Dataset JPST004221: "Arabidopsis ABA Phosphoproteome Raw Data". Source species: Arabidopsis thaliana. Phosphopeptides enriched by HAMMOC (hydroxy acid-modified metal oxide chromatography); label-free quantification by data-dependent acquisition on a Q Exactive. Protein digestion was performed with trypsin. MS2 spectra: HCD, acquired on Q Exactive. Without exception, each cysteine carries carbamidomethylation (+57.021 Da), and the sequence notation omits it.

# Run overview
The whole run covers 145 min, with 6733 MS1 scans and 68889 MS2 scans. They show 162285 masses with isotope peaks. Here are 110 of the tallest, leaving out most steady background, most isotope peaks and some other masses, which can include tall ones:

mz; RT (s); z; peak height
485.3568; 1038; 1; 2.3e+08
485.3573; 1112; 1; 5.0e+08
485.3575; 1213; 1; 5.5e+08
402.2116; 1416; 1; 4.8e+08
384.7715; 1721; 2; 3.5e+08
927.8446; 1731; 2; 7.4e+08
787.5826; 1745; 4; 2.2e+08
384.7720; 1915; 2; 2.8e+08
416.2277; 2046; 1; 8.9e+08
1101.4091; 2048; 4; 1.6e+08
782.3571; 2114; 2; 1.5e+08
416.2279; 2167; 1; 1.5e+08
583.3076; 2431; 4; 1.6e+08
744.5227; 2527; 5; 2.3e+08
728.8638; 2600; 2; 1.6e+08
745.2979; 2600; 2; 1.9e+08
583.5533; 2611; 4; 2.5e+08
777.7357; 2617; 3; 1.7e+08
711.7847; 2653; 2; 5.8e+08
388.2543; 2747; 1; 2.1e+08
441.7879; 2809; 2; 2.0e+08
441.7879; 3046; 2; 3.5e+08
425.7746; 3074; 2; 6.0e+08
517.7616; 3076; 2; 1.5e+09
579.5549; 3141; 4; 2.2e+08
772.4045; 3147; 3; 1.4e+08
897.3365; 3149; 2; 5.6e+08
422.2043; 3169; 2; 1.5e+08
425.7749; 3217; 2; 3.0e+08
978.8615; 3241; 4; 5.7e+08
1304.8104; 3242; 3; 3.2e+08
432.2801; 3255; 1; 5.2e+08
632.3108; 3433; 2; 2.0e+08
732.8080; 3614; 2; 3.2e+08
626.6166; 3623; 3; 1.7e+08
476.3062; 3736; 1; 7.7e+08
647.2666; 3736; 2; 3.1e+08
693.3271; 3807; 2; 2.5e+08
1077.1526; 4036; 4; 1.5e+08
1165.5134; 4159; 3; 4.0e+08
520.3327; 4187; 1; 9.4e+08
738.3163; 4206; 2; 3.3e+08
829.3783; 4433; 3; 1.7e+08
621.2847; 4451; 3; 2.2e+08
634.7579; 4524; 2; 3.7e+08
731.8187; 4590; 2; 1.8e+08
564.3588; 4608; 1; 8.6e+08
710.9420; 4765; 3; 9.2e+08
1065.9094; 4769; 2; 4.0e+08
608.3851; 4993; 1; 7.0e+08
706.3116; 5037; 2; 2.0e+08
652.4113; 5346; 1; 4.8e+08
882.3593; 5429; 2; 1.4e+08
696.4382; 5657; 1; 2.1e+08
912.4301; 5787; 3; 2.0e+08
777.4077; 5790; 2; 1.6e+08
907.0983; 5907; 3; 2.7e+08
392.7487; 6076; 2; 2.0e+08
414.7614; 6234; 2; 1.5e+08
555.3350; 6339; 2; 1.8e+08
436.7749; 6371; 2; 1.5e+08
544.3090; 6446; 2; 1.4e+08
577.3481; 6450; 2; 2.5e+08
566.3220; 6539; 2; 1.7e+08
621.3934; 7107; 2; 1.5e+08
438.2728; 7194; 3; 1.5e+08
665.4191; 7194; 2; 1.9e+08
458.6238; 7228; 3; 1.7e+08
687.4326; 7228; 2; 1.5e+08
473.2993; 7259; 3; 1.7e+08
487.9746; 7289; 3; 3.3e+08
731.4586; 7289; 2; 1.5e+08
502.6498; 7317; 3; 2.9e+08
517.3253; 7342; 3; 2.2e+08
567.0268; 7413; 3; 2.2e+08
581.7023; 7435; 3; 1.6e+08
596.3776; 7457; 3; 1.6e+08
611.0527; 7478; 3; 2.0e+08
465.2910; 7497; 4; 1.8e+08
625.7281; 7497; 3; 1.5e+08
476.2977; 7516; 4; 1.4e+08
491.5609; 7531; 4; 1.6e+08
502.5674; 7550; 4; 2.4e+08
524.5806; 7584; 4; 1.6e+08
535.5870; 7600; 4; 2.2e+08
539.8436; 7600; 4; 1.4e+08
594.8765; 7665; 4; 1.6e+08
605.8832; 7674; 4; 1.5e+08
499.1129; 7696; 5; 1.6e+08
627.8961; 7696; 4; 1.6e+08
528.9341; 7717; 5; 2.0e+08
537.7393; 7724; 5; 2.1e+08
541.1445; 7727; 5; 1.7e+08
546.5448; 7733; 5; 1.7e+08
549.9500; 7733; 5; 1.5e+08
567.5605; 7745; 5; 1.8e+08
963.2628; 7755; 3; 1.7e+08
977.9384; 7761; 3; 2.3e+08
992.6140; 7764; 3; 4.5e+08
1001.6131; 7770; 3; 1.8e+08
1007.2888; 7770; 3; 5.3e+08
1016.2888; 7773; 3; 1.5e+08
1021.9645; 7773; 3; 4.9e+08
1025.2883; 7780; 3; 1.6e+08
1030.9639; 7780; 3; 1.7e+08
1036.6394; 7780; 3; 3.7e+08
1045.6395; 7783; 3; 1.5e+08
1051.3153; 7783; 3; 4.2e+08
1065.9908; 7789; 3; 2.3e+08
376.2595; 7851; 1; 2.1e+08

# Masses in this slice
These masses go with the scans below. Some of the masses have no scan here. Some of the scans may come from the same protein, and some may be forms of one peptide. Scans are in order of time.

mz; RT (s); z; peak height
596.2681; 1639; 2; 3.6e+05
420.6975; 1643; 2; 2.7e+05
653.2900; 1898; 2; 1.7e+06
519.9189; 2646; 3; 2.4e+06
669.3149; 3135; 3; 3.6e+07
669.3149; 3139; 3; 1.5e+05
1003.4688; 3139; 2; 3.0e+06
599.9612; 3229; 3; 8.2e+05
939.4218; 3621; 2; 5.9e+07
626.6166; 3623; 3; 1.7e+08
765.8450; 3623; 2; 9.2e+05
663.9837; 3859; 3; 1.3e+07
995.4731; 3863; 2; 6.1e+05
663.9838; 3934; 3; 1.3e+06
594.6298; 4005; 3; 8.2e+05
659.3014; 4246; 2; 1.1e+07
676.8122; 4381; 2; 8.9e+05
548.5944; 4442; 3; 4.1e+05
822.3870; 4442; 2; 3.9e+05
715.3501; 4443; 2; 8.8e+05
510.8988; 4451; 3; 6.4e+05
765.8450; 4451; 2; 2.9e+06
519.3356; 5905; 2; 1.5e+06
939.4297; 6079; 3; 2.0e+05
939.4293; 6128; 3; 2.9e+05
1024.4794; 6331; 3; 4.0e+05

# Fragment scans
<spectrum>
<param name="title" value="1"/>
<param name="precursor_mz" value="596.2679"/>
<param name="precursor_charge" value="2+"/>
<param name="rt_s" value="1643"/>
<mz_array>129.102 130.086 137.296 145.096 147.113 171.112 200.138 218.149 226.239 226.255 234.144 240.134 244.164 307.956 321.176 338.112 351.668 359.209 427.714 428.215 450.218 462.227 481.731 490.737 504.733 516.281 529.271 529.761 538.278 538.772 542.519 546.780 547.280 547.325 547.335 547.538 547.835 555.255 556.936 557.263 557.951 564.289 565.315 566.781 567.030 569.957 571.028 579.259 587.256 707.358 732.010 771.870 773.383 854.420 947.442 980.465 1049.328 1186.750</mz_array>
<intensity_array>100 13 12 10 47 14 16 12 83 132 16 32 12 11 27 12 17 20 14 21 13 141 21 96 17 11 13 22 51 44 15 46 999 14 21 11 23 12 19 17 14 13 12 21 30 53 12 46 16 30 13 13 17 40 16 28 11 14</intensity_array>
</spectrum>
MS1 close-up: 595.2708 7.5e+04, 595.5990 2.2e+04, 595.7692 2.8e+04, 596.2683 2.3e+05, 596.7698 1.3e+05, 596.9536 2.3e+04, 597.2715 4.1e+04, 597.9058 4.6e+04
Assignment: LGS(ph)FKEESSK (prob. 99%)
Source protein: Patellin-3 (PATL3, Q56Z59)
Matched peaks: 129.102 is y1-18 | 130.086 is y1-17 | 147.113 is y1 | 171.112 is b2 | 234.144 is y2 | 240.134 is b3-98 | 321.176 is y3 | 338.112 is b3 | 427.714 is y7^2 | 450.218 is y4 | 462.227 is y8-98^2 | 490.737 is y9-98^2 | 547.280 is precursor-98^2 | 579.259 is y5 | 587.256 is precursor-18^2 | 707.358 is y6 | 773.383 is b7-98 | 854.420 is y7 | 947.442 is b9-98 | 980.465 is y9-98

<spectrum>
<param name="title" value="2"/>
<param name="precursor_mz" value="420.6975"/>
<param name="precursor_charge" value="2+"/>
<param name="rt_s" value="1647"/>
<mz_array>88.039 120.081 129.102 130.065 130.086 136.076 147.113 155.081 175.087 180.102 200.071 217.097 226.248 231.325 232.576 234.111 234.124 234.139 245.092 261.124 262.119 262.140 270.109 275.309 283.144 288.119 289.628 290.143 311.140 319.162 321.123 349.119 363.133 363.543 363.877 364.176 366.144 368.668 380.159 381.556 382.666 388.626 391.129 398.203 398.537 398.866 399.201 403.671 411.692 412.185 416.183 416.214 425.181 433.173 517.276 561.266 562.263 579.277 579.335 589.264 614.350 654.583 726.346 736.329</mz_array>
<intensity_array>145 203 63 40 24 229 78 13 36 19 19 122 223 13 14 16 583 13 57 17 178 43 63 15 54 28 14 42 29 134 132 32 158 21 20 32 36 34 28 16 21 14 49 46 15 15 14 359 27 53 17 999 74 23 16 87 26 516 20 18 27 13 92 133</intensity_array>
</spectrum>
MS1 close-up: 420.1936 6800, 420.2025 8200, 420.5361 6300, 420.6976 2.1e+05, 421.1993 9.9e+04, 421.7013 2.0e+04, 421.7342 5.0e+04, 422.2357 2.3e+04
Assignment: NFYPGDK (prob. 99%)
Source protein: Proteasome subunit beta type-6 (PBA1, Q8LD27)
Matched peaks: 88.039 is imm(D) | 120.081 is imm(F) | 129.102 is y1-18 | 130.086 is y1-17 | 136.076 is imm(Y) | 147.113 is y1 | 155.081 is internal PG | 234.124 is a2 | 245.092 is b2-17 | 261.124 is internal YP | 262.119 is b2 | 262.140 is y2 | 270.109 is internal PGD | 283.144 is internal FY-28 | 290.143 is y5^2 | 311.140 is internal FY | 319.162 is y3 | 398.203 is y4-18 | 411.692 is precursor-18^2 | 412.185 is precursor-17^2 | 416.214 is y4 | 425.181 is b3 | 433.173 is internal YPGD | 561.266 is y5-18 | 579.277 is y5 | 726.346 is y6

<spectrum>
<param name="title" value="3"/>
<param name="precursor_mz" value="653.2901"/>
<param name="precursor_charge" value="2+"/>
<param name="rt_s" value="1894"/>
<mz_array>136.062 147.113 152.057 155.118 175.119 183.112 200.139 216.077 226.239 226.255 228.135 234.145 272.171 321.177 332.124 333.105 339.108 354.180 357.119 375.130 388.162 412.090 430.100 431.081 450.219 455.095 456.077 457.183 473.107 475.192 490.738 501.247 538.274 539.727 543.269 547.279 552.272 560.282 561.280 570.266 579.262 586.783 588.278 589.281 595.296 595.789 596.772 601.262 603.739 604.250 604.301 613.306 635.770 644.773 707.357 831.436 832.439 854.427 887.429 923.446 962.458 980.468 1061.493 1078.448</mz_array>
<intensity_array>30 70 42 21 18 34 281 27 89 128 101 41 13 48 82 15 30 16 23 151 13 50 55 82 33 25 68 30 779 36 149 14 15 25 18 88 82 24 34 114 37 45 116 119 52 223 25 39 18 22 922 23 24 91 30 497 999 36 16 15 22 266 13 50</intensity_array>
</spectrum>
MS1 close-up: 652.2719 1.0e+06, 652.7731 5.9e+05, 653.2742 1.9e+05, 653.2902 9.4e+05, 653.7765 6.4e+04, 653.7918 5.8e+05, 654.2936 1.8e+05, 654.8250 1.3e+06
Compared with scan 1, the neutral mass is about 114.04 Da heavier. Shared peaks include that scan's y1, y2, y3, y4, y5, y6 and y7.
Assignment: NLGS(ph)FKEESSK (prob. 99%)
Source protein: Patellin-3 (PATL3, Q56Z59)
Matched peaks: 147.113 is y1 | 200.139 is a2 | 228.135 is b2 | 234.145 is y2 | 321.177 is y3 | 354.180 is y6^2 | 450.219 is y4 | 490.738 is y9-98^2 | 501.247 is b5-98 | 539.727 is y9^2 | 547.279 is y10-98^2 | 579.262 is y5 | 604.301 is precursor-98^2 | 644.773 is precursor-17^2 | 707.357 is y6 | 854.427 is y7 | 887.429 is b8-98 | 923.446 is y8-98 | 980.468 is y9-98 | 1061.493 is b10-98 | 1078.448 is y9

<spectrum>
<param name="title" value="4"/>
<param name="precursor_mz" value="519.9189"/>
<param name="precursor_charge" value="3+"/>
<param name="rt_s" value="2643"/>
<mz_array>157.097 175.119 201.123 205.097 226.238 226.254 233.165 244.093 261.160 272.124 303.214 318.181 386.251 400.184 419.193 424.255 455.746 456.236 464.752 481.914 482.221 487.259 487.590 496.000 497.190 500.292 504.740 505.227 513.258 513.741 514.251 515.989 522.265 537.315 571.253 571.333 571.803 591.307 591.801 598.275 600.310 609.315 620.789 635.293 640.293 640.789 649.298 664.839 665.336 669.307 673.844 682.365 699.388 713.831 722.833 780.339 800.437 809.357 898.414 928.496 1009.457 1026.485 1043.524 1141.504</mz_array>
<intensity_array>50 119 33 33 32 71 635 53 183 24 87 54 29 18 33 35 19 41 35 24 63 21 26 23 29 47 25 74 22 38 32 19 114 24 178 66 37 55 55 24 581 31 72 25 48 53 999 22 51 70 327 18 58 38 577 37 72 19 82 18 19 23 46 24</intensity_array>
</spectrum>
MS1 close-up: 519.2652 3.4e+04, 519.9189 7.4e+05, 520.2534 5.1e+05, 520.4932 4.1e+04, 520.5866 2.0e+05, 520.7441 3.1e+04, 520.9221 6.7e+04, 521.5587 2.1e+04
Assignment: IFGVDQTQANT(ph)KR (prob. 99%)
Source protein: Cysteine-rich receptor-like protein kinase 25 (CRK25, Q9M0X5)
Matched peaks: 157.097 is internal GV | 175.119 is y1 | 205.097 is internal FG | 233.165 is a2 | 244.093 is internal DQ | 261.160 is b2 | 272.124 is internal GVD | 303.214 is y2 | 318.181 is b3 | 386.251 is y3-98 | 400.184 is internal GVDQ | 419.193 is internal FGVD | 464.752 is y8-98^2 | 482.221 is y12^3 | 487.259 is precursor-98^3 | 487.590 is precursor-98^3 M+1 | 500.292 is y4-98 | 504.740 is y8-18^2 | 505.227 is y8-17^2 | 513.741 is y8^2 | 522.265 is y9-98^2 | 571.253 is y9^2 | 571.333 is y5-98 | 571.803 is y10-98^2 | 598.275 is y4 | 600.310 is y11-98^2 | 620.789 is y10^2 | 640.293 is y11-18^2 | 640.789 is y11-17^2 | 649.298 is y11^2 | 669.307 is y5 | 673.844 is y12-98^2 | 699.388 is y6-98 | 713.831 is y12-18^2 | 722.833 is y12^2 | 780.339 is y6-17 | 800.437 is y7-98 | 898.414 is y7 | 928.496 is y8-98 | 1043.524 is y9-98 | 1141.504 is y9

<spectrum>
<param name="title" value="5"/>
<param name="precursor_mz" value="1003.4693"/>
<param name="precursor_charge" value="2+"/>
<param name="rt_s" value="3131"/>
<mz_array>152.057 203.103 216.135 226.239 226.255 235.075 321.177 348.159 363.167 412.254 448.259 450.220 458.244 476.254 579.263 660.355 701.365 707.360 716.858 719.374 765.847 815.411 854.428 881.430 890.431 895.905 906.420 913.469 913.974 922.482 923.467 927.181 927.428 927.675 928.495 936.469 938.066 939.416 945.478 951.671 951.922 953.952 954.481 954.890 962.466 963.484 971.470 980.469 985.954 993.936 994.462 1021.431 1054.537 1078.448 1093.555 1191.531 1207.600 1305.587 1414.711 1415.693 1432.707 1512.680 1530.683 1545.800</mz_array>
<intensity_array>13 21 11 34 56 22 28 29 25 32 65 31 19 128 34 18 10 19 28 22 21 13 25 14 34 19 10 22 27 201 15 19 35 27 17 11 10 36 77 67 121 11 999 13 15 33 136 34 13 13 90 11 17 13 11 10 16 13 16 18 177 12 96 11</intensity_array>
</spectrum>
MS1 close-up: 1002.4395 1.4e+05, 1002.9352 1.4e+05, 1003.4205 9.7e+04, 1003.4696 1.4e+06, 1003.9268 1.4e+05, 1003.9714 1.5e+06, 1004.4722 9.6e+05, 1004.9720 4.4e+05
Compared with scan 3, the neutral mass is about 700.36 Da heavier. Shared peaks include that scan's y3, y4, y5, y6, y7 and y9. Shifted by that mass: that scan's b2 to 928.495 (b8 here).
Assignment: KSM(ox)IPQNLGS(ph)FKEESSK (prob. 99%)
Source protein: Patellin-3 (PATL3, Q56Z59)
Matched peaks: 216.135 is b2 | 235.075 is internal SM(ox) | 321.177 is y3 | 348.159 is internal SM(ox)I | 363.167 is b3 | 412.254 is b4-64 | 448.259 is a4 | 450.220 is y4 | 458.244 is b4-18 | 476.254 is b4 | 579.263 is y5 | 701.365 is b6 | 707.360 is y6 | 716.858 is y13-98^2 | 765.847 is y13^2 | 815.411 is b7 | 854.428 is y7 | 881.430 is b16-98^2 | 890.431 is y16-98^2 | 895.905 is y15^2 | 928.495 is b8 | 939.416 is y16^2 | 954.481 is precursor-98^2 | 971.470 is precursor-64^2 | 980.469 is y9-98 | 994.462 is precursor-18^2 | 1021.431 is y8 | 1054.537 is b10-98 | 1078.448 is y9 | 1093.555 is y10-98 | 1191.531 is y10 | 1207.600 is y11-98 | 1305.587 is y11 | 1432.707 is y13-98 | 1512.680 is y13-18 | 1530.683 is y13 | 1545.800 is y14-98

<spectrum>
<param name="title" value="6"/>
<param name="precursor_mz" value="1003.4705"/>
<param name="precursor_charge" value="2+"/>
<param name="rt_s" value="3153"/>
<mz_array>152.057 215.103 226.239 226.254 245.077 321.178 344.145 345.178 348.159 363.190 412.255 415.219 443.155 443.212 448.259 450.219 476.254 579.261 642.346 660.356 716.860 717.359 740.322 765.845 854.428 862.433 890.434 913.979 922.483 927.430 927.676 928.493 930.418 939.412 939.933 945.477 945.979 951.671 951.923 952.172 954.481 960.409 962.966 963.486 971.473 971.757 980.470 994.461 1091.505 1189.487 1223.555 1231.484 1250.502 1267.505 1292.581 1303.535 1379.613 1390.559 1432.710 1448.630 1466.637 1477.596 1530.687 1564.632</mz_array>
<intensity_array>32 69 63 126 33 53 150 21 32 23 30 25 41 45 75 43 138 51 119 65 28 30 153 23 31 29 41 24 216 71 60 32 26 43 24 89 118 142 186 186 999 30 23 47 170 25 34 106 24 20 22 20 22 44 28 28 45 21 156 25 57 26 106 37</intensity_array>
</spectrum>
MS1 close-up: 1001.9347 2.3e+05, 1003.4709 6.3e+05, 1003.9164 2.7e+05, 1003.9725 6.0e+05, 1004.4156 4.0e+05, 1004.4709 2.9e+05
The same precursor as scan 5 and at about the same time. The peaks in common include that scan's b4, b8, y3, y4, y5, y7, y13 and y13^2.
Assignment: KSM(ox)IPQNLGS(ph)FKEESSK (prob. 99%)
Source protein: Patellin-3 (PATL3, Q56Z59)
Matched peaks: 321.178 is y3 | 348.159 is internal SM(ox)I | 412.255 is b4-64 | 448.259 is a4 | 450.219 is y4 | 476.254 is b4 | 579.261 is y5 | 716.860 is y13-98^2 | 717.359 is y13-98^2 M+1 | 765.845 is y13^2 | 854.428 is y7 | 890.434 is y16-98^2 | 928.493 is b8 | 930.418 is b16^2 | 954.481 is precursor-98^2 | 971.473 is precursor-64^2 | 980.470 is y9-98 | 994.461 is precursor-18^2 | 1432.710 is y13-98 | 1530.687 is y13

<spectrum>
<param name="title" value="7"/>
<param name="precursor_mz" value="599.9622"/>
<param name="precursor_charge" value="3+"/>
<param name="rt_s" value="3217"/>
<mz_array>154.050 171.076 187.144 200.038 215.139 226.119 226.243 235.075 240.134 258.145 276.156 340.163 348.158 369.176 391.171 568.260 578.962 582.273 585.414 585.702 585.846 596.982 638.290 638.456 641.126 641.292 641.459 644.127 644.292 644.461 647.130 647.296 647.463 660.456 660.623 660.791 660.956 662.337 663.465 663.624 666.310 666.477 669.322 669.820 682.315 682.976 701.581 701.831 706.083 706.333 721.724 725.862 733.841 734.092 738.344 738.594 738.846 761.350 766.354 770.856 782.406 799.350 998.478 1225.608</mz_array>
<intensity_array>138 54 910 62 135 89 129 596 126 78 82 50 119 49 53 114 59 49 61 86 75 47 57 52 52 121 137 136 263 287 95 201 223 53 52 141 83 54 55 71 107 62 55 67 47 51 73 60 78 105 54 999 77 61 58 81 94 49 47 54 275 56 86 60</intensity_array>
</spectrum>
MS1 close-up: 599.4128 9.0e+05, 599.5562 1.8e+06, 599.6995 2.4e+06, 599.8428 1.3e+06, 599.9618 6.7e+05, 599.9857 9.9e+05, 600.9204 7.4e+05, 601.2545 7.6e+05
Assignment: SM(ox)IPQNLGSFKEESSK (prob. 90%)
Source protein: Patellin-3 (PATL3, Q56Z59)
Matched peaks: 171.076 is b2-64 | 235.075 is b2 | 240.134 is internal LGS-18 | 258.145 is internal LGS | 340.163 is internal PQN | 348.158 is b3 | 725.862 is y13^2 | 782.406 is y14^2 | 998.478 is y9 | 1225.608 is y11

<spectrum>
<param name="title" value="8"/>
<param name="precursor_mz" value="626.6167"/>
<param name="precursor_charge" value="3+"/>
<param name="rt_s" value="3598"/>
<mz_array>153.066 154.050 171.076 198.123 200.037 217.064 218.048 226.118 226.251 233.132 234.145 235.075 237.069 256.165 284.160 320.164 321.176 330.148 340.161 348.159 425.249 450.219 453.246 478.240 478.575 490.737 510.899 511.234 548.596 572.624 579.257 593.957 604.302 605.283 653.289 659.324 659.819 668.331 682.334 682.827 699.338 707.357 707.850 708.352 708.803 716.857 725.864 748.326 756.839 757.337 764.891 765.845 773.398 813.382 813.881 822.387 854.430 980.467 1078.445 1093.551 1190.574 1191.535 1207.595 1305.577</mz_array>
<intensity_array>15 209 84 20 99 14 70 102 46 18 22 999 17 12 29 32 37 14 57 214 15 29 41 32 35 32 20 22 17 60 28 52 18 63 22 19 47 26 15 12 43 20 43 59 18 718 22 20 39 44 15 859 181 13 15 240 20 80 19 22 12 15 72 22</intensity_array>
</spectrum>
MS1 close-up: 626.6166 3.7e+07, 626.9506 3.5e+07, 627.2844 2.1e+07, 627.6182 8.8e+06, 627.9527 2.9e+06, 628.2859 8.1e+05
Compared with scan 7, the neutral mass is about 79.96 Da heavier. Shared peaks include scan 7's b2 and b3. Shifted by that mass, divided by the ion's charge: that scan's y9 to 1078.445, y11 to 1305.577, y13^2 to 765.845, y14^2 to 822.387.
Assignment: SM(ox)IPQNLGS(ph)FKEESSK (prob. 99%)
Source protein: Patellin-3 (PATL3, Q56Z59)
Matched peaks: 171.076 is b2-64 | 198.123 is internal PQ-28 | 217.064 is b2-18 | 226.118 is internal PQ | 234.145 is y2 | 235.075 is b2 | 284.160 is b3-64 | 320.164 is a3 | 321.176 is y3 | 330.148 is b3-18 | 340.161 is internal PQN | 348.159 is b3 | 450.219 is y4 | 453.246 is internal IPQN | 490.737 is y9-98^2 | 510.899 is y13^3 | 511.234 is y13^3 M+1 | 548.596 is y14^3 | 579.257 is y5 | 593.957 is precursor-98^3 | 604.302 is y11-98^2 | 605.283 is precursor-64^3 | 653.289 is y11^2 | 668.331 is y12-98^2 | 707.357 is y6 | 708.803 is y12-17^2 | 716.857 is y13-98^2 | 756.839 is y13-18^2 | 757.337 is y13-17^2 | 765.845 is y13^2 | 773.398 is y14-98^2 | 813.382 is y14-18^2 | 813.881 is y14-17^2 | 822.387 is y14^2 | 854.430 is y7 | 980.467 is y9-98 | 1078.445 is y9 | 1093.551 is y10-98 | 1191.535 is y10 | 1207.595 is y11-98 | 1305.577 is y11

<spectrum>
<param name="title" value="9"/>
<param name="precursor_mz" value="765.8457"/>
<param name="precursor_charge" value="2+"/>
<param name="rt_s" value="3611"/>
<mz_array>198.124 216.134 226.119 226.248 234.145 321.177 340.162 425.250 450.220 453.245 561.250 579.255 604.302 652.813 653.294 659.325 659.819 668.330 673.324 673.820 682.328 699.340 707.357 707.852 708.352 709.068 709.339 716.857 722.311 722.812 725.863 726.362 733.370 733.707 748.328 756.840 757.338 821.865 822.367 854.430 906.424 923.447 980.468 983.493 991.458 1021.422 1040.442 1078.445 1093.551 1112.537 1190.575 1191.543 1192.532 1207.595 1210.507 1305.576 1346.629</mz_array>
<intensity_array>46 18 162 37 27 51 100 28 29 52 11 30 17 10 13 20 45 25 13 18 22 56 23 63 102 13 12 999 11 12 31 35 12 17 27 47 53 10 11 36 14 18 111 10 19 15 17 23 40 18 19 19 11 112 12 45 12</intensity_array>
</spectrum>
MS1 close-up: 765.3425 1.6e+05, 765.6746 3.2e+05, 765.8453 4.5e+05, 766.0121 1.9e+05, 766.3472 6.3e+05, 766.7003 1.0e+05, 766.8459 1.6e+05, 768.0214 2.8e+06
Compared with scan 3, the neutral mass is about 225.11 Da heavier. Shared peaks include that scan's y2, y3, y4, y6, y7 and y9. Shifted by that mass: scan 3's b2 to 453.245 (b4 here).
Assignment: PQNLGS(ph)FKEESSK (prob. 99%)
Source protein: Patellin-3 (PATL3, Q56Z59)
Matched peaks: 198.124 is a2 | 216.134 is y2-18 | 226.119 is b2 | 234.145 is y2 | 321.177 is y3 | 340.162 is b3 | 425.250 is a4 | 450.220 is y4 | 453.245 is b4 | 561.250 is y5-18 | 604.302 is y11-98^2 | 653.294 is y11^2 | 668.330 is y12-98^2 | 707.357 is y6 | 716.857 is precursor-98^2 | 726.362 is b7-98 | 756.840 is precursor-18^2 | 757.338 is precursor-17^2 | 854.430 is y7 | 923.447 is y8-98 | 980.468 is y9-98 | 983.493 is b9-98 | 1021.422 is y8 | 1078.445 is y9 | 1093.551 is y10-98 | 1112.537 is b10-98 | 1207.595 is y11-98 | 1210.507 is b10 | 1305.576 is y11

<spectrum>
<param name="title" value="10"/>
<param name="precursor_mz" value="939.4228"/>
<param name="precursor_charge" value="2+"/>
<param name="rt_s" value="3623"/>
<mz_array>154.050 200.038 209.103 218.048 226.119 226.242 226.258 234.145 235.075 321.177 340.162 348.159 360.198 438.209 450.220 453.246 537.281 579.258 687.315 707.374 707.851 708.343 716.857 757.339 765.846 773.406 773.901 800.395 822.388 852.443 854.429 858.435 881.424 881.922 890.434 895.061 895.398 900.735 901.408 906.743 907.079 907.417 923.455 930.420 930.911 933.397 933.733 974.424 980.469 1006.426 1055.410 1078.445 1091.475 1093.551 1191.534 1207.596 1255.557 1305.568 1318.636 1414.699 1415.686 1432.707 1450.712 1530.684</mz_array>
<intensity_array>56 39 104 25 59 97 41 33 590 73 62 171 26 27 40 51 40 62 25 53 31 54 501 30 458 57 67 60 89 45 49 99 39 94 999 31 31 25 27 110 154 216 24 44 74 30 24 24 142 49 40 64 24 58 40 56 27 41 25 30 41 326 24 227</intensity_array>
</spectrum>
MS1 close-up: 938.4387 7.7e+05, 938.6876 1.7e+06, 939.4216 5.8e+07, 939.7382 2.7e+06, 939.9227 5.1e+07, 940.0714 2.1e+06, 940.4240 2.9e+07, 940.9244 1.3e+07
The same neutral mass as scan 8, in a different charge state and at about the same time. The peaks in common include that scan's y4, y5, y7, y9, y10, y11, y13^2 and y14^2.
Assignment: SM(ox)IPQNLGS(ph)FKEESSK (prob. 99%)
Source protein: Patellin-3 (PATL3, Q56Z59)
Matched peaks: 226.119 is internal PQ | 234.145 is y2 | 235.075 is b2 | 321.177 is y3 | 340.162 is internal PQN | 348.159 is b3 | 450.220 is y4 | 453.246 is internal IPQN | 579.258 is y5 | 687.315 is b6 | 716.857 is y13-98^2 | 757.339 is y13-17^2 | 765.846 is y13^2 | 773.406 is y14-98^2 | 773.901 is y14-98^2 M+1 | 800.395 is b7 | 822.388 is y14^2 | 854.429 is y7 | 890.434 is precursor-98^2 | 907.417 is precursor-64^2 | 923.455 is y8-98 | 930.420 is precursor-18^2 | 930.911 is precursor-17^2 | 980.469 is y9-98 | 1078.445 is y9 | 1093.551 is y10-98 | 1191.534 is y10 | 1207.596 is y11-98 | 1305.568 is y11 | 1432.707 is y13-98 | 1530.684 is y13

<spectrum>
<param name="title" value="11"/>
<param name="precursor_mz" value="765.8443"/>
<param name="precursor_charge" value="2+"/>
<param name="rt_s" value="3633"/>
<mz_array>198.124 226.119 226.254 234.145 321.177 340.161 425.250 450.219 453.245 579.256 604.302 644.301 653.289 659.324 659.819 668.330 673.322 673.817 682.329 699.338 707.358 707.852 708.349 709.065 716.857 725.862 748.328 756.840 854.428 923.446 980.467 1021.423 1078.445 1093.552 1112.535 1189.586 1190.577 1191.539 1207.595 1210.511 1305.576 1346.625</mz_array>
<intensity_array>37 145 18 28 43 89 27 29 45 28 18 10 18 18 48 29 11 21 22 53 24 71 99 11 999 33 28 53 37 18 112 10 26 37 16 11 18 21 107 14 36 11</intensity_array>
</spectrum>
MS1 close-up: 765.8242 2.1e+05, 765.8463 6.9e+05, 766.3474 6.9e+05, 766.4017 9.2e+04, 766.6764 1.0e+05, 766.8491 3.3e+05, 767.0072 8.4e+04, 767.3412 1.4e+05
Same precursor as scan 9 and at about the same time. Shared peaks include scan 9's y3, y4, y6, y7, y8, y9, y11 and y11^2.
Assignment: PQNLGS(ph)FKEESSK (prob. 99%)
Source protein: Patellin-3 (PATL3, Q56Z59)
Matched peaks: 198.124 is a2 | 226.119 is b2 | 234.145 is y2 | 321.177 is y3 | 340.161 is b3 | 425.250 is a4 | 450.219 is y4 | 453.245 is b4 | 579.256 is y5 | 604.302 is y11-98^2 | 653.289 is y11^2 | 668.330 is y12-98^2 | 707.358 is y6 | 716.857 is precursor-98^2 | 756.840 is precursor-18^2 | 854.428 is y7 | 923.446 is y8-98 | 980.467 is y9-98 | 1021.423 is y8 | 1078.445 is y9 | 1093.552 is y10-98 | 1112.535 is b10-98 | 1191.539 is y10 | 1207.595 is y11-98 | 1210.511 is b10 | 1305.576 is y11

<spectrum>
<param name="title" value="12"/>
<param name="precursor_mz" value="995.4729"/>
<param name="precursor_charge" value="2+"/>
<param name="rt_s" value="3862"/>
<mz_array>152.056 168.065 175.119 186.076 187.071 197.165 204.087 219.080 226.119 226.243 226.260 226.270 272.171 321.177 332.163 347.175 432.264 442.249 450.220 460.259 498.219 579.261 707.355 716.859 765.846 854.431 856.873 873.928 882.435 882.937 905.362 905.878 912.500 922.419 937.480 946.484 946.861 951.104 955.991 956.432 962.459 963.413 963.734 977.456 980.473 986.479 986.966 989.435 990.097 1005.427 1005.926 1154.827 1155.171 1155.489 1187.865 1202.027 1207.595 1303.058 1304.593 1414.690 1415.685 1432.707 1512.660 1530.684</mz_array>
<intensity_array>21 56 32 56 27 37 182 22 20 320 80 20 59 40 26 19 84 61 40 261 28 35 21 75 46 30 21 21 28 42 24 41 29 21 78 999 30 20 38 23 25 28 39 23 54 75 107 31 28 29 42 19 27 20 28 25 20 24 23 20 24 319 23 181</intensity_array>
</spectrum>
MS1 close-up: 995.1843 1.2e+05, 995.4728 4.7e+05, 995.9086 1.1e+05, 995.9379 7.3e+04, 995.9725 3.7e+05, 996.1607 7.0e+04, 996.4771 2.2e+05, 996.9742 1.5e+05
Against scan 5, the neutral mass is about 15.99 Da lighter. The peaks in common include that scan's y3, y4, y5, y6, y7, y13 and y13^2. Moved by the same mass: scan 5's b3 to 347.175, b4 to 460.259, b8 to 912.500.
Assignment: KSMIPQNLGS(ph)FKEESSK (prob. 99%)
Source protein: Patellin-3 (PATL3, Q56Z59)
Matched peaks: 219.080 is internal SM | 226.119 is internal PQ | 321.177 is y3 | 332.163 is internal SMI | 347.175 is b3 | 432.264 is a4 | 442.249 is b4-18 | 450.220 is y4 | 460.259 is b4 | 579.261 is y5 | 707.355 is y6 | 716.859 is y13-98^2 | 765.846 is y13^2 | 854.431 is y7 | 882.435 is y16-98^2 | 882.937 is y16-98^2 M+1 | 912.500 is b8 | 922.419 is b16^2 | 946.484 is precursor-98^2 | 980.473 is y9-98 | 986.966 is precursor-17^2 | 1207.595 is y11-98 | 1432.707 is y13-98 | 1530.684 is y13

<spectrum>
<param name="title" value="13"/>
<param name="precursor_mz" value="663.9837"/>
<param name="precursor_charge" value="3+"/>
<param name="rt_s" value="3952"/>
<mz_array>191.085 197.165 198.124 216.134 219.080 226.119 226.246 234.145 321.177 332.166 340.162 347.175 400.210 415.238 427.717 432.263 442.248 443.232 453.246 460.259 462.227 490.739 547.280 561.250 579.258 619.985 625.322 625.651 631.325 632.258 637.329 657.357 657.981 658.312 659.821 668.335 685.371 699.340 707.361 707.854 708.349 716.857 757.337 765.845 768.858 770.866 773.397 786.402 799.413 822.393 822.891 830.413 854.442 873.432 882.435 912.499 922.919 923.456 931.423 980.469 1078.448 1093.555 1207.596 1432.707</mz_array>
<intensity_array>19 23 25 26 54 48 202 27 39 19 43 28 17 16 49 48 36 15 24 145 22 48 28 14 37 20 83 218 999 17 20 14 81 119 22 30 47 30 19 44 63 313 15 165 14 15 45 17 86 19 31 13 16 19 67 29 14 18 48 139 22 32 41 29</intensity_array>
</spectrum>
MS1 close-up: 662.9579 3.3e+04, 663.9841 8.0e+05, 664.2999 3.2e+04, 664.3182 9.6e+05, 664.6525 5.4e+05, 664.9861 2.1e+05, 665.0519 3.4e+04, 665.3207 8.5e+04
Same neutral mass as scan 12, in a different charge state, but 2 min later. The peaks in common include that scan's b3, b4, b8, y3, y5, y6 and y13^2.
Assignment: KSMIPQNLGS(ph)FKEESSK (prob. 99%)
Source protein: Patellin-3 (PATL3, Q56Z59)
Matched peaks: 191.085 is internal SM-28 | 198.124 is b2-18 | 216.134 is b2 | 219.080 is internal SM | 226.119 is internal PQ | 234.145 is y2 | 321.177 is y3 | 332.166 is internal SMI | 340.162 is internal PQN | 347.175 is b3 | 400.210 is b7^2 | 427.717 is y7^2 | 432.263 is a4 | 442.248 is b4-18 | 443.232 is b4-17 | 453.246 is internal IPQN | 460.259 is b4 | 462.227 is y8-98^2 | 490.739 is y9-98^2 | 547.280 is y10-98^2 | 561.250 is y5-18 | 579.258 is y5 | 631.325 is precursor-98^3 | 657.357 is b12-98^2 | 657.981 is precursor-18^3 | 658.312 is precursor-17^3 | 685.371 is b6 | 707.361 is y6 | 716.857 is y13-98^2 | 757.337 is y13-17^2 | 765.845 is y13^2 | 770.866 is b13^2 | 773.397 is y14-98^2 | 786.402 is b14-98^2 | 799.413 is b7 | 822.393 is y14^2 | 822.891 is y14^2 M+1 | 873.432 is b16-98^2 | 882.435 is y16-98^2 | 912.499 is b8 | 922.919 is y16-17^2 | 923.456 is y8-98 | 931.423 is y16^2 | 980.469 is y9-98 | 1078.448 is y9 | 1093.555 is y10-98 | 1207.596 is y11-98 | 1432.707 is y13-98

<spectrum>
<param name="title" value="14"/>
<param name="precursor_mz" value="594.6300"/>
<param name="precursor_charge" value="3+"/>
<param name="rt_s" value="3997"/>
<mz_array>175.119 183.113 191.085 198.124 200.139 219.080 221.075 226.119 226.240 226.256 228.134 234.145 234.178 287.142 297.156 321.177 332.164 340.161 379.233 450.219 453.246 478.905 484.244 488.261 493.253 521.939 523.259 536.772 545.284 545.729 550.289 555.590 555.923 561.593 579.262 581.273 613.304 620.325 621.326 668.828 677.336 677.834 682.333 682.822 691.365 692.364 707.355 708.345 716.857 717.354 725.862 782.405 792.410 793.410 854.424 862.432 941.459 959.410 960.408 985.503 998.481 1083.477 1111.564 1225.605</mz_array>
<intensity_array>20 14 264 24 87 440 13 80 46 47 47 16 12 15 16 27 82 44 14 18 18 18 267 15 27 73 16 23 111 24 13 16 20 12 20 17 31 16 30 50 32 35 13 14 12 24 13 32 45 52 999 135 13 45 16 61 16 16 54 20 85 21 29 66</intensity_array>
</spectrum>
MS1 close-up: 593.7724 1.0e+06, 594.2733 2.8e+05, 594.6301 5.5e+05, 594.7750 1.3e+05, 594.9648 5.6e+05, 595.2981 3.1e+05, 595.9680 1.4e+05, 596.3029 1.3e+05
Against scan 7, this peptide measures about 16.00 Da lighter. The peaks in common include that scan's y9, y11, y13^2 and y14^2. Moved by the same mass: scan 7's b2 to 219.080, b3 to 332.164.
Assignment: SMIPQNLGSFKEESSK (prob. 99%)
Source protein: Patellin-3 (PATL3, Q56Z59)
Matched peaks: 191.085 is a2 | 198.124 is internal PQ-28 | 200.139 is internal NL-28 | 219.080 is b2 | 226.119 is internal PQ | 228.134 is internal NL | 234.145 is y2 | 321.177 is y3 | 332.164 is b3 | 340.161 is internal PQN | 450.219 is y4 | 453.246 is internal IPQN | 484.244 is y13^3 | 521.939 is y14^3 | 579.262 is y5 | 613.304 is y11^2 | 668.828 is y12-17^2 | 677.336 is y12^2 | 677.834 is y12^2 M+1 | 707.355 is y6 | 716.857 is y13-18^2 | 717.354 is y13-17^2 | 725.862 is y13^2 | 782.405 is y14^2 | 854.424 is y7 | 941.459 is y8 | 998.481 is y9 | 1111.564 is y10 | 1225.605 is y11

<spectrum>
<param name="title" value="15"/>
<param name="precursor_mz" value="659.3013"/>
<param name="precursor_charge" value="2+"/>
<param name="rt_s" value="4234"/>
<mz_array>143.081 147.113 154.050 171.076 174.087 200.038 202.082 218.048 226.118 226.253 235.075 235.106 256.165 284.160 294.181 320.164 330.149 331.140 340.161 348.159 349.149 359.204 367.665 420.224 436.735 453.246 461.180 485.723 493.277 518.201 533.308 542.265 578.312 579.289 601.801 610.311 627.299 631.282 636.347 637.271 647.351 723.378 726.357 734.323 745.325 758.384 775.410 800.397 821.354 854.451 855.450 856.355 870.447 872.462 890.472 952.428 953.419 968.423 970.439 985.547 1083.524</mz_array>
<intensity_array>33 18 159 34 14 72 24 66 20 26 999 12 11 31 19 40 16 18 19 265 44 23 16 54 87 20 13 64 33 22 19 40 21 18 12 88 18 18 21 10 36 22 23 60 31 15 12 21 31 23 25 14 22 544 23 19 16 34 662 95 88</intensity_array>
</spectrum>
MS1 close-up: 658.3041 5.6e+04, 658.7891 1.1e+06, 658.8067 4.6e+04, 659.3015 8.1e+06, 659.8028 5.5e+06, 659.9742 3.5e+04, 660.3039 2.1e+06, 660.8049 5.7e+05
Relative to scan 8, this peptide measures about 560.24 Da lighter. Recurring here: scan 8's b2 and b3. Shifted by that mass: that scan's y6 to 147.113 (y1 here), y7 to 294.181 (y2 here), y9 to 518.201 (y4 here), y10 to 631.282 (y5 here), y11 to 745.325 (y6 here).
Assignment: SM(ox)IPQNLGS(ph)FK (prob. 99%)
Source protein: Patellin-3 (PATL3, Q56Z59)
Matched peaks: 147.113 is y1 | 171.076 is b2-64 | 226.118 is internal PQ | 235.075 is b2 | 284.160 is b3-64 | 294.181 is y2 | 320.164 is a3 | 330.149 is b3-18 | 340.161 is internal PQN | 348.159 is b3 | 420.224 is y4-98 | 436.735 is y8-98^2 | 453.246 is internal IPQN | 461.180 is y3 | 485.723 is y8^2 | 493.277 is y9-98^2 | 518.201 is y4 | 533.308 is y5-98 | 542.265 is y9^2 | 610.311 is precursor-98^2 | 627.299 is precursor-64^2 | 631.282 is y5 | 647.351 is y6-98 | 745.325 is y6 | 775.410 is y7-98 | 800.397 is b7 | 856.355 is y7-17 | 872.462 is y8-98 | 952.428 is y8-18 | 953.419 is y8-17 | 970.439 is y8 | 985.547 is y9-98 | 1083.524 is y9

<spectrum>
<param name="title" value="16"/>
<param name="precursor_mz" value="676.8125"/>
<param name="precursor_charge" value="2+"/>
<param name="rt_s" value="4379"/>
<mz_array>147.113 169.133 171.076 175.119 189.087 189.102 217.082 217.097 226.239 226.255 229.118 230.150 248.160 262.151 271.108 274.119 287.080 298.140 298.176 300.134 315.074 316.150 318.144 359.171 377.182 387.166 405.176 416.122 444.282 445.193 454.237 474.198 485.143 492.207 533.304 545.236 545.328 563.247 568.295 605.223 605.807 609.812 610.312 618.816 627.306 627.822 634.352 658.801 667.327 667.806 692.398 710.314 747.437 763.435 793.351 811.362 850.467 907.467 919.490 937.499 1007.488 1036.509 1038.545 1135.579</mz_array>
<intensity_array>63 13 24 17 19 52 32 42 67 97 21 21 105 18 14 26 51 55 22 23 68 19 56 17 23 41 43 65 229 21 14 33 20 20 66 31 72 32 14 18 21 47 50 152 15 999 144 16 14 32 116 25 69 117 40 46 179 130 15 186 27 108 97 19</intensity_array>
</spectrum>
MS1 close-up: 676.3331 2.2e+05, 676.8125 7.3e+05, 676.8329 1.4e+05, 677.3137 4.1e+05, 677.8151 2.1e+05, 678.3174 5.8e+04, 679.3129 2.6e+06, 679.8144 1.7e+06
Assignment: S(ph)FTSSAFTPVTK (prob. 99%)
Source protein: Peptidyl-prolyl cis-trans isomerase CYP65 (CYP65, Q9FJX0)
Matched peaks: 147.113 is y1 | 171.076 is internal TS-18 | 189.087 is internal TS | 217.097 is b2-98 | 230.150 is y2-18 | 248.160 is y2 | 287.080 is a2 | 298.176 is internal TPV | 315.074 is b2 | 318.144 is b3-98 | 405.176 is b4-98 | 416.122 is b3 | 444.282 is y4 | 485.143 is b4-18 | 492.207 is b5-98 | 545.328 is y5 | 563.247 is b6-98 | 627.822 is precursor-98^2 | 667.806 is precursor-18^2 | 692.398 is y6 | 710.314 is b7-98 | 763.435 is y7 | 811.362 is b8-98 | 850.467 is y8 | 919.490 is y9-18 | 937.499 is y9 | 1007.488 is b10-98 | 1038.545 is y10

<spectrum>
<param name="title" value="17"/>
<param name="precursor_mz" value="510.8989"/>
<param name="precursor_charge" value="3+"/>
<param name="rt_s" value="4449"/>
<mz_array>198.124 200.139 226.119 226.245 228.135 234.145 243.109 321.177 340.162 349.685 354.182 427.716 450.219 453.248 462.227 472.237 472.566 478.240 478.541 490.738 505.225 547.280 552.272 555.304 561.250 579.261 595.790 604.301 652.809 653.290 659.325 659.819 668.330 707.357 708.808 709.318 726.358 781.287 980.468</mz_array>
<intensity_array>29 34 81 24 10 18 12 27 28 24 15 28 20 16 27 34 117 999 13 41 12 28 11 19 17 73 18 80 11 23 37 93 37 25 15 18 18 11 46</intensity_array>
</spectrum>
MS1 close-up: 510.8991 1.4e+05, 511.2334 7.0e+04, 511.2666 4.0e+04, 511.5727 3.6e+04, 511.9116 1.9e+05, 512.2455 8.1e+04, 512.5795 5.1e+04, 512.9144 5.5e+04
The same neutral mass as scan 11, in a different charge state, but 14 min later. The peaks in common include scan 11's b3, b4, y2, y3, y4, y5, y6 and y11^2.
Assignment: PQNLGS(ph)FKEESSK (prob. 99%)
Source protein: Patellin-3 (PATL3, Q56Z59)
Matched peaks: 198.124 is a2 | 200.139 is internal NL-28 | 226.119 is b2 | 228.135 is internal NL | 234.145 is y2 | 243.109 is internal QN | 321.177 is y3 | 340.162 is b3 | 354.182 is y6^2 | 427.716 is y7^2 | 450.219 is y4 | 453.248 is b4 | 462.227 is y8-98^2 | 478.240 is precursor-98^3 | 490.738 is y9-98^2 | 505.225 is precursor-17^3 | 547.280 is y10-98^2 | 561.250 is y5-18 | 579.261 is y5 | 604.301 is y11-98^2 | 653.290 is y11^2 | 668.330 is y12-98^2 | 707.357 is y6 | 708.808 is y12-17^2 | 726.358 is b7-98 | 980.468 is y9-98

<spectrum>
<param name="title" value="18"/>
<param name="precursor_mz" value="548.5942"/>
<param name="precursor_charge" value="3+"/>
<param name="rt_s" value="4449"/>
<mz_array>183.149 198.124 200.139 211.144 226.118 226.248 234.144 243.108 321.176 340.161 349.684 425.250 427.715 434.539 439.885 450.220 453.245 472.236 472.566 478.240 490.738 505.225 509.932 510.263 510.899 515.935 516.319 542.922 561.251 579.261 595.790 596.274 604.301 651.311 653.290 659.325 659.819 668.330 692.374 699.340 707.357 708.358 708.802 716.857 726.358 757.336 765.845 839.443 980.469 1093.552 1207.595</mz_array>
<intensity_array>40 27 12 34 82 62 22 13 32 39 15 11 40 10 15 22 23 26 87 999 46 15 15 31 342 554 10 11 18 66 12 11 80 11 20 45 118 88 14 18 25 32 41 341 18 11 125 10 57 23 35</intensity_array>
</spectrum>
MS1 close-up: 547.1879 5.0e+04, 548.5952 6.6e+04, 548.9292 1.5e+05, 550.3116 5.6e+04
Against scan 9, the neutral mass is about 113.08 Da heavier. Recurring here: scan 9's y2, y3, y4, y6 and y11^2. Moved by the same mass: that scan's b3 to 453.245 (b4 here).
Assignment: IPQNLGS(ph)FKEESSK (prob. 99%)
Source protein: Patellin-3 (PATL3, Q56Z59)
Matched peaks: 183.149 is a2 | 198.124 is internal PQ-28 | 211.144 is b2 | 226.118 is internal PQ | 234.144 is y2 | 243.108 is internal QN | 321.176 is y3 | 340.161 is internal PQN | 425.250 is a4 | 427.715 is y7^2 | 450.220 is y4 | 453.245 is b4 | 490.738 is y9-98^2 | 510.263 is internal PQNLG | 510.899 is y13^3 | 515.935 is precursor-98^3 | 542.922 is precursor-17^3 | 561.251 is y5-18 | 579.261 is y5 | 604.301 is y11-98^2 | 653.290 is y11^2 | 668.330 is y12-98^2 | 692.374 is b7-98 | 707.357 is y6 | 708.802 is y12-17^2 | 716.857 is y13-98^2 | 757.336 is y13-17^2 | 765.845 is y13^2 | 839.443 is b8-98 | 980.469 is y9-98 | 1093.552 is y10-98 | 1207.595 is y11-98

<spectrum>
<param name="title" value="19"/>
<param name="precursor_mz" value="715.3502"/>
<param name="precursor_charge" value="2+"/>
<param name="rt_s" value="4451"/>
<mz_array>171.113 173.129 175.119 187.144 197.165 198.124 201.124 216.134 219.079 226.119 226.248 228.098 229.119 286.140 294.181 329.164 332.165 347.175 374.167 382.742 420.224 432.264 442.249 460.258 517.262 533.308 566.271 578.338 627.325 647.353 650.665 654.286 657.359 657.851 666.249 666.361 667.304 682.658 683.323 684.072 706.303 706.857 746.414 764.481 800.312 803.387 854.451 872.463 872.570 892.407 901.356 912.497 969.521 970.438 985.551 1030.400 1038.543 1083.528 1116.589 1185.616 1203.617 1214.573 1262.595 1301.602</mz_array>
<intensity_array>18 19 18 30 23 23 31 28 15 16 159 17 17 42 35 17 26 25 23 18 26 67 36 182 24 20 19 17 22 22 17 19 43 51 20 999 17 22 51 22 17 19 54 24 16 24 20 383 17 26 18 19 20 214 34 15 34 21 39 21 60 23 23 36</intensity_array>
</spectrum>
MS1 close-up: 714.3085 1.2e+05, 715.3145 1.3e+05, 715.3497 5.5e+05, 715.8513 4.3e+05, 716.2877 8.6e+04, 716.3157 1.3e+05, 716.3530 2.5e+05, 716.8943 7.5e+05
Compared with scan 13, this peptide measures about 560.24 Da lighter. Shared peaks include that scan's b2, b3, b4 and b8.
Assignment: KSMIPQNLGS(ph)FK (prob. 99%)
Source protein: Patellin-3 (PATL3, Q56Z59)
Matched peaks: 171.113 is internal LG | 198.124 is b2-18 | 216.134 is b2 | 219.079 is internal SM | 226.119 is internal PQ | 294.181 is y2 | 329.164 is b3-18 | 332.165 is internal SMI | 347.175 is b3 | 420.224 is y4-98 | 432.264 is a4 | 442.249 is b4-18 | 460.258 is b4 | 533.308 is y5-98 | 647.353 is y6-98 | 666.361 is precursor-98^2 | 872.463 is y8-98 | 912.497 is b8 | 969.521 is b9 | 970.438 is y8 | 985.551 is y9-98 | 1038.543 is b10-98 | 1083.528 is y9 | 1116.589 is y10-98 | 1185.616 is b11-98 | 1203.617 is y11-98 | 1214.573 is y10 | 1301.602 is y11

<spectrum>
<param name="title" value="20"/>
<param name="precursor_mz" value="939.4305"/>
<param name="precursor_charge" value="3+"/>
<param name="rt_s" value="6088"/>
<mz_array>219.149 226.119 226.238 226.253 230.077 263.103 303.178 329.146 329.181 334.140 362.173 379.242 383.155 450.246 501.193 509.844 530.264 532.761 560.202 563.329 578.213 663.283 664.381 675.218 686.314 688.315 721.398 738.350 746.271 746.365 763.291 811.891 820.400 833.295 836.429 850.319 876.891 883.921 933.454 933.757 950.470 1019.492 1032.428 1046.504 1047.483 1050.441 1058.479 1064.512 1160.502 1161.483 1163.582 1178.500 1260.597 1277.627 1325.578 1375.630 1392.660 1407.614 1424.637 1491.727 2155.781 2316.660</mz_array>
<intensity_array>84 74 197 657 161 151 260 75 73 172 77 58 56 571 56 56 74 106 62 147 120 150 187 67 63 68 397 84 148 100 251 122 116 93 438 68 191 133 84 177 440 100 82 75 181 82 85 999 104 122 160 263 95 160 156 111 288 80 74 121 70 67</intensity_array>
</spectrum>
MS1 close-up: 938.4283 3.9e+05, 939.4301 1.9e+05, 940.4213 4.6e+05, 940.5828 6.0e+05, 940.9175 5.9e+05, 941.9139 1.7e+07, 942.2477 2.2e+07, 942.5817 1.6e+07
Assignment: FDAEDNASSLQFVDNVNNDGTLFQR (prob. 99%)
Source protein: folate gamma-glutamyl hydrolase (AT9943_LOCUS5850, A0A7G2E3Y8)
Matched peaks: 230.077 is internal DN | 263.103 is b2 | 303.178 is y2 | 329.146 is internal VDN | 329.181 is internal SLQ | 334.140 is b3 | 362.173 is internal FVD | 450.246 is y3 | 532.761 is y9^2 | 560.202 is b5-18 | 563.329 is y4 | 578.213 is b5 | 664.381 is y5 | 675.218 is b6-17 | 688.315 is y12-17^2 | 721.398 is y6 | 746.271 is b7-17 | 746.365 is y13^2 | 763.291 is b7 | 833.295 is b8-17 | 836.429 is y7 | 850.319 is b8 | 883.921 is y15^2 | 933.454 is y8-17 | 933.757 is precursor-17^3 | 950.470 is y8 | 1032.428 is b10-18 | 1046.504 is y9-18 | 1047.483 is y9-17 | 1050.441 is b10 | 1064.512 is y9 | 1160.502 is b11-18 | 1161.483 is b11-17 | 1163.582 is y10 | 1178.500 is b11 | 1260.597 is y11-17 | 1277.627 is y11 | 1325.578 is b12 | 1375.630 is y12-17 | 1392.660 is y12 | 1407.614 is b13-17 | 1424.637 is b13 | 1491.727 is y13

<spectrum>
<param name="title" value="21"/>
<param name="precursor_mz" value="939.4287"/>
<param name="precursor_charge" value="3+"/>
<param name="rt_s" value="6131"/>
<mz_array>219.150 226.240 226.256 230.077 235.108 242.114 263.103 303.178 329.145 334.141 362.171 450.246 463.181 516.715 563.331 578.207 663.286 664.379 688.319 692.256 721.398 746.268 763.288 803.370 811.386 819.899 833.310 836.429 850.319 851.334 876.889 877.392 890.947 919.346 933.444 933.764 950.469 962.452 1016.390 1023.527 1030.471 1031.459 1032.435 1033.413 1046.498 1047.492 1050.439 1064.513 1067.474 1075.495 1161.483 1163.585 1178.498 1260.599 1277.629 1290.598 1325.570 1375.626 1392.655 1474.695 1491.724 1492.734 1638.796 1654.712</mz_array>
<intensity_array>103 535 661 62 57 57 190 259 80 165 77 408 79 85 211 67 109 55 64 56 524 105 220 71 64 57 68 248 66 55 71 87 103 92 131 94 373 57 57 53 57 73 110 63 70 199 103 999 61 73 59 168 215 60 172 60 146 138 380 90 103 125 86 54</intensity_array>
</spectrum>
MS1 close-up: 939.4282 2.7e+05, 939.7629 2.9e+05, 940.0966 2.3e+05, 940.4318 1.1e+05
Same precursor as scan 20. Recurring here: that scan's y6, y7, y8, y9, y10, y11, y12 and y13.
Assignment: FDAEDNASSLQFVDNVNNDGTLFQR (prob. 99%)
Source protein: folate gamma-glutamyl hydrolase (AT9943_LOCUS5850, A0A7G2E3Y8)
Matched peaks: 230.077 is internal DN | 235.108 is a2 | 263.103 is b2 | 303.178 is y2 | 329.145 is internal VDN | 334.141 is b3 | 362.171 is internal FVD | 450.246 is y3 | 463.181 is b4 | 563.331 is y4 | 578.207 is b5 | 664.379 is y5 | 688.319 is y12-17^2 | 692.256 is b6 | 721.398 is y6 | 746.268 is b7-17 | 763.288 is b7 | 811.386 is y14-17^2 | 819.899 is y14^2 | 836.429 is y7 | 850.319 is b8 | 919.346 is b9-18 | 933.764 is precursor-17^3 | 950.469 is y8 | 1032.435 is b10-18 | 1033.413 is b10-17 | 1046.498 is y9-18 | 1047.492 is y9-17 | 1050.439 is b10 | 1064.513 is y9 | 1161.483 is b11-17 | 1163.585 is y10 | 1178.498 is b11 | 1260.599 is y11-17 | 1277.629 is y11 | 1325.570 is b12 | 1375.626 is y12-17 | 1392.655 is y12 | 1474.695 is y13-17 | 1491.724 is y13 | 1492.734 is y13 M+1 | 1638.796 is y14

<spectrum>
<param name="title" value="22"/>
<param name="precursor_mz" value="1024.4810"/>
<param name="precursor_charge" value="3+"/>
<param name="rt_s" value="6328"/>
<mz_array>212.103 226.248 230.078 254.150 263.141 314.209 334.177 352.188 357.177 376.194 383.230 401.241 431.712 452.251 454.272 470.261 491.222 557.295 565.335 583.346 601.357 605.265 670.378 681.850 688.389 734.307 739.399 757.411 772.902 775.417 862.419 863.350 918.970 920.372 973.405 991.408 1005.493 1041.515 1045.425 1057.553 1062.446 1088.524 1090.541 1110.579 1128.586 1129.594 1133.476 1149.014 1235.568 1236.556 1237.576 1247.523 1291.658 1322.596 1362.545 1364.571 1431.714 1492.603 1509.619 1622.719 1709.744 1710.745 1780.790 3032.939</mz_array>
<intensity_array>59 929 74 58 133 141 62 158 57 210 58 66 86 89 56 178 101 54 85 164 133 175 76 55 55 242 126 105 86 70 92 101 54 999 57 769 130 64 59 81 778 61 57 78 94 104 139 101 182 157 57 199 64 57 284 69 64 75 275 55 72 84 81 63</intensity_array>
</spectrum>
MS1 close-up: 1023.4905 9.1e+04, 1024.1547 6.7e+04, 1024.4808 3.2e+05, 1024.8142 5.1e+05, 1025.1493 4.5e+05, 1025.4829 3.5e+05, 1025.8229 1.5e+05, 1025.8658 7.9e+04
Assignment: TVLSSLSSPNAAYASLFDNAAAGEENDSNR (prob. 99%)
Source protein: Cysteine-rich receptor-like protein kinase 25 (CRK25, Q9M0X5)
Matched peaks: 212.103 is internal PN | 230.078 is internal DN | 314.209 is b3 | 376.194 is y3 | 383.230 is b4-18 | 401.241 is b4 | 470.261 is b5-18 | 491.222 is y4 | 583.346 is b6-18 | 601.357 is b6 | 605.265 is y5 | 670.378 is b7-18 | 688.389 is b7 | 734.307 is y6 | 757.411 is b8-18 | 775.417 is b8 | 863.350 is y7 | 920.372 is y8 | 973.405 is y9-18 | 991.408 is y9 | 1045.425 is y10-17 | 1057.553 is b11 | 1062.446 is y10 | 1110.579 is b12-18 | 1128.586 is b12 | 1129.594 is b12 M+1 | 1133.476 is y11 | 1149.014 is y22^2 | 1247.523 is y12 | 1291.658 is b13 | 1362.545 is y13 | 1431.714 is b15-18 | 1492.603 is y14-17 | 1509.619 is y14 | 1622.719 is y15 | 1709.744 is y16 | 1710.745 is y16 M+1 | 1780.790 is y17

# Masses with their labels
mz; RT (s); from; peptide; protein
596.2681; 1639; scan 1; LGS(ph)FKEESSK; PATL3
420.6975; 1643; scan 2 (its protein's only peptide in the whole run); NFYPGDK; PBA1 (rests on one peptide)
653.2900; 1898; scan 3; NLGS(ph)FKEESSK; PATL3
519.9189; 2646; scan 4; IFGVDQTQANT(ph)KR; CRK25
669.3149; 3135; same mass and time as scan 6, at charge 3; KSM(ox)IPQNLGS(ph)FKEESSK; PATL3
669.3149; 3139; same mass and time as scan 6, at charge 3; KSM(ox)IPQNLGS(ph)FKEESSK; PATL3
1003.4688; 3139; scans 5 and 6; KSM(ox)IPQNLGS(ph)FKEESSK; PATL3
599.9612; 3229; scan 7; SM(ox)IPQNLGSFKEESSK; PATL3
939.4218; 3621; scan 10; SM(ox)IPQNLGS(ph)FKEESSK; PATL3
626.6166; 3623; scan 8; SM(ox)IPQNLGS(ph)FKEESSK; PATL3
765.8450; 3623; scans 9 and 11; PQNLGS(ph)FKEESSK; PATL3
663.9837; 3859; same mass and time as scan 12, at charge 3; KSMIPQNLGS(ph)FKEESSK; PATL3
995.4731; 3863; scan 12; KSMIPQNLGS(ph)FKEESSK; PATL3
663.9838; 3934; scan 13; KSMIPQNLGS(ph)FKEESSK; PATL3
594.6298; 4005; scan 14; SMIPQNLGSFKEESSK; PATL3
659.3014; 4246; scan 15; SM(ox)IPQNLGS(ph)FK; PATL3
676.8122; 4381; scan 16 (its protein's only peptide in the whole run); S(ph)FTSSAFTPVTK; CYP65 (rests on one peptide)
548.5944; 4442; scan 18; IPQNLGS(ph)FKEESSK; PATL3
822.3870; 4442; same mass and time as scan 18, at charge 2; IPQNLGS(ph)FKEESSK; PATL3
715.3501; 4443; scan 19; KSMIPQNLGS(ph)FK; PATL3
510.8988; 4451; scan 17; PQNLGS(ph)FKEESSK; PATL3
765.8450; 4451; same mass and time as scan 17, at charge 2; PQNLGS(ph)FKEESSK; PATL3
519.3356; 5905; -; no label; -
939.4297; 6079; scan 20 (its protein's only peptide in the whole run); FDAEDNASSLQFVDNVNNDGTLFQR; folate gamma-glutamyl hydrolase (A0A7G2E3Y8) (rests on one peptide)
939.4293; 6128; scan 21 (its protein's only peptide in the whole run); FDAEDNASSLQFVDNVNNDGTLFQR; folate gamma-glutamyl hydrolase (A0A7G2E3Y8) (rests on one peptide)
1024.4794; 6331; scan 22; TVLSSLSSPNAAYASLFDNAAAGEENDSNR; CRK25

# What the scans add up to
- Scans 1, 3, 5, 6, 7, 8, 9, 10, 11, 12, 13, 14, 15, 17, 18 and 19: 8 peptides of Patellin-3 (PATL3, Q56Z59). These scans cover residues 99-115 of its 490 residues.
- Scans 4 and 22: 2 peptides of Cysteine-rich receptor-like protein kinase 25 (CRK25, Q9M0X5). These scans cover residues 52-81 and 496-508 of its 675 residues.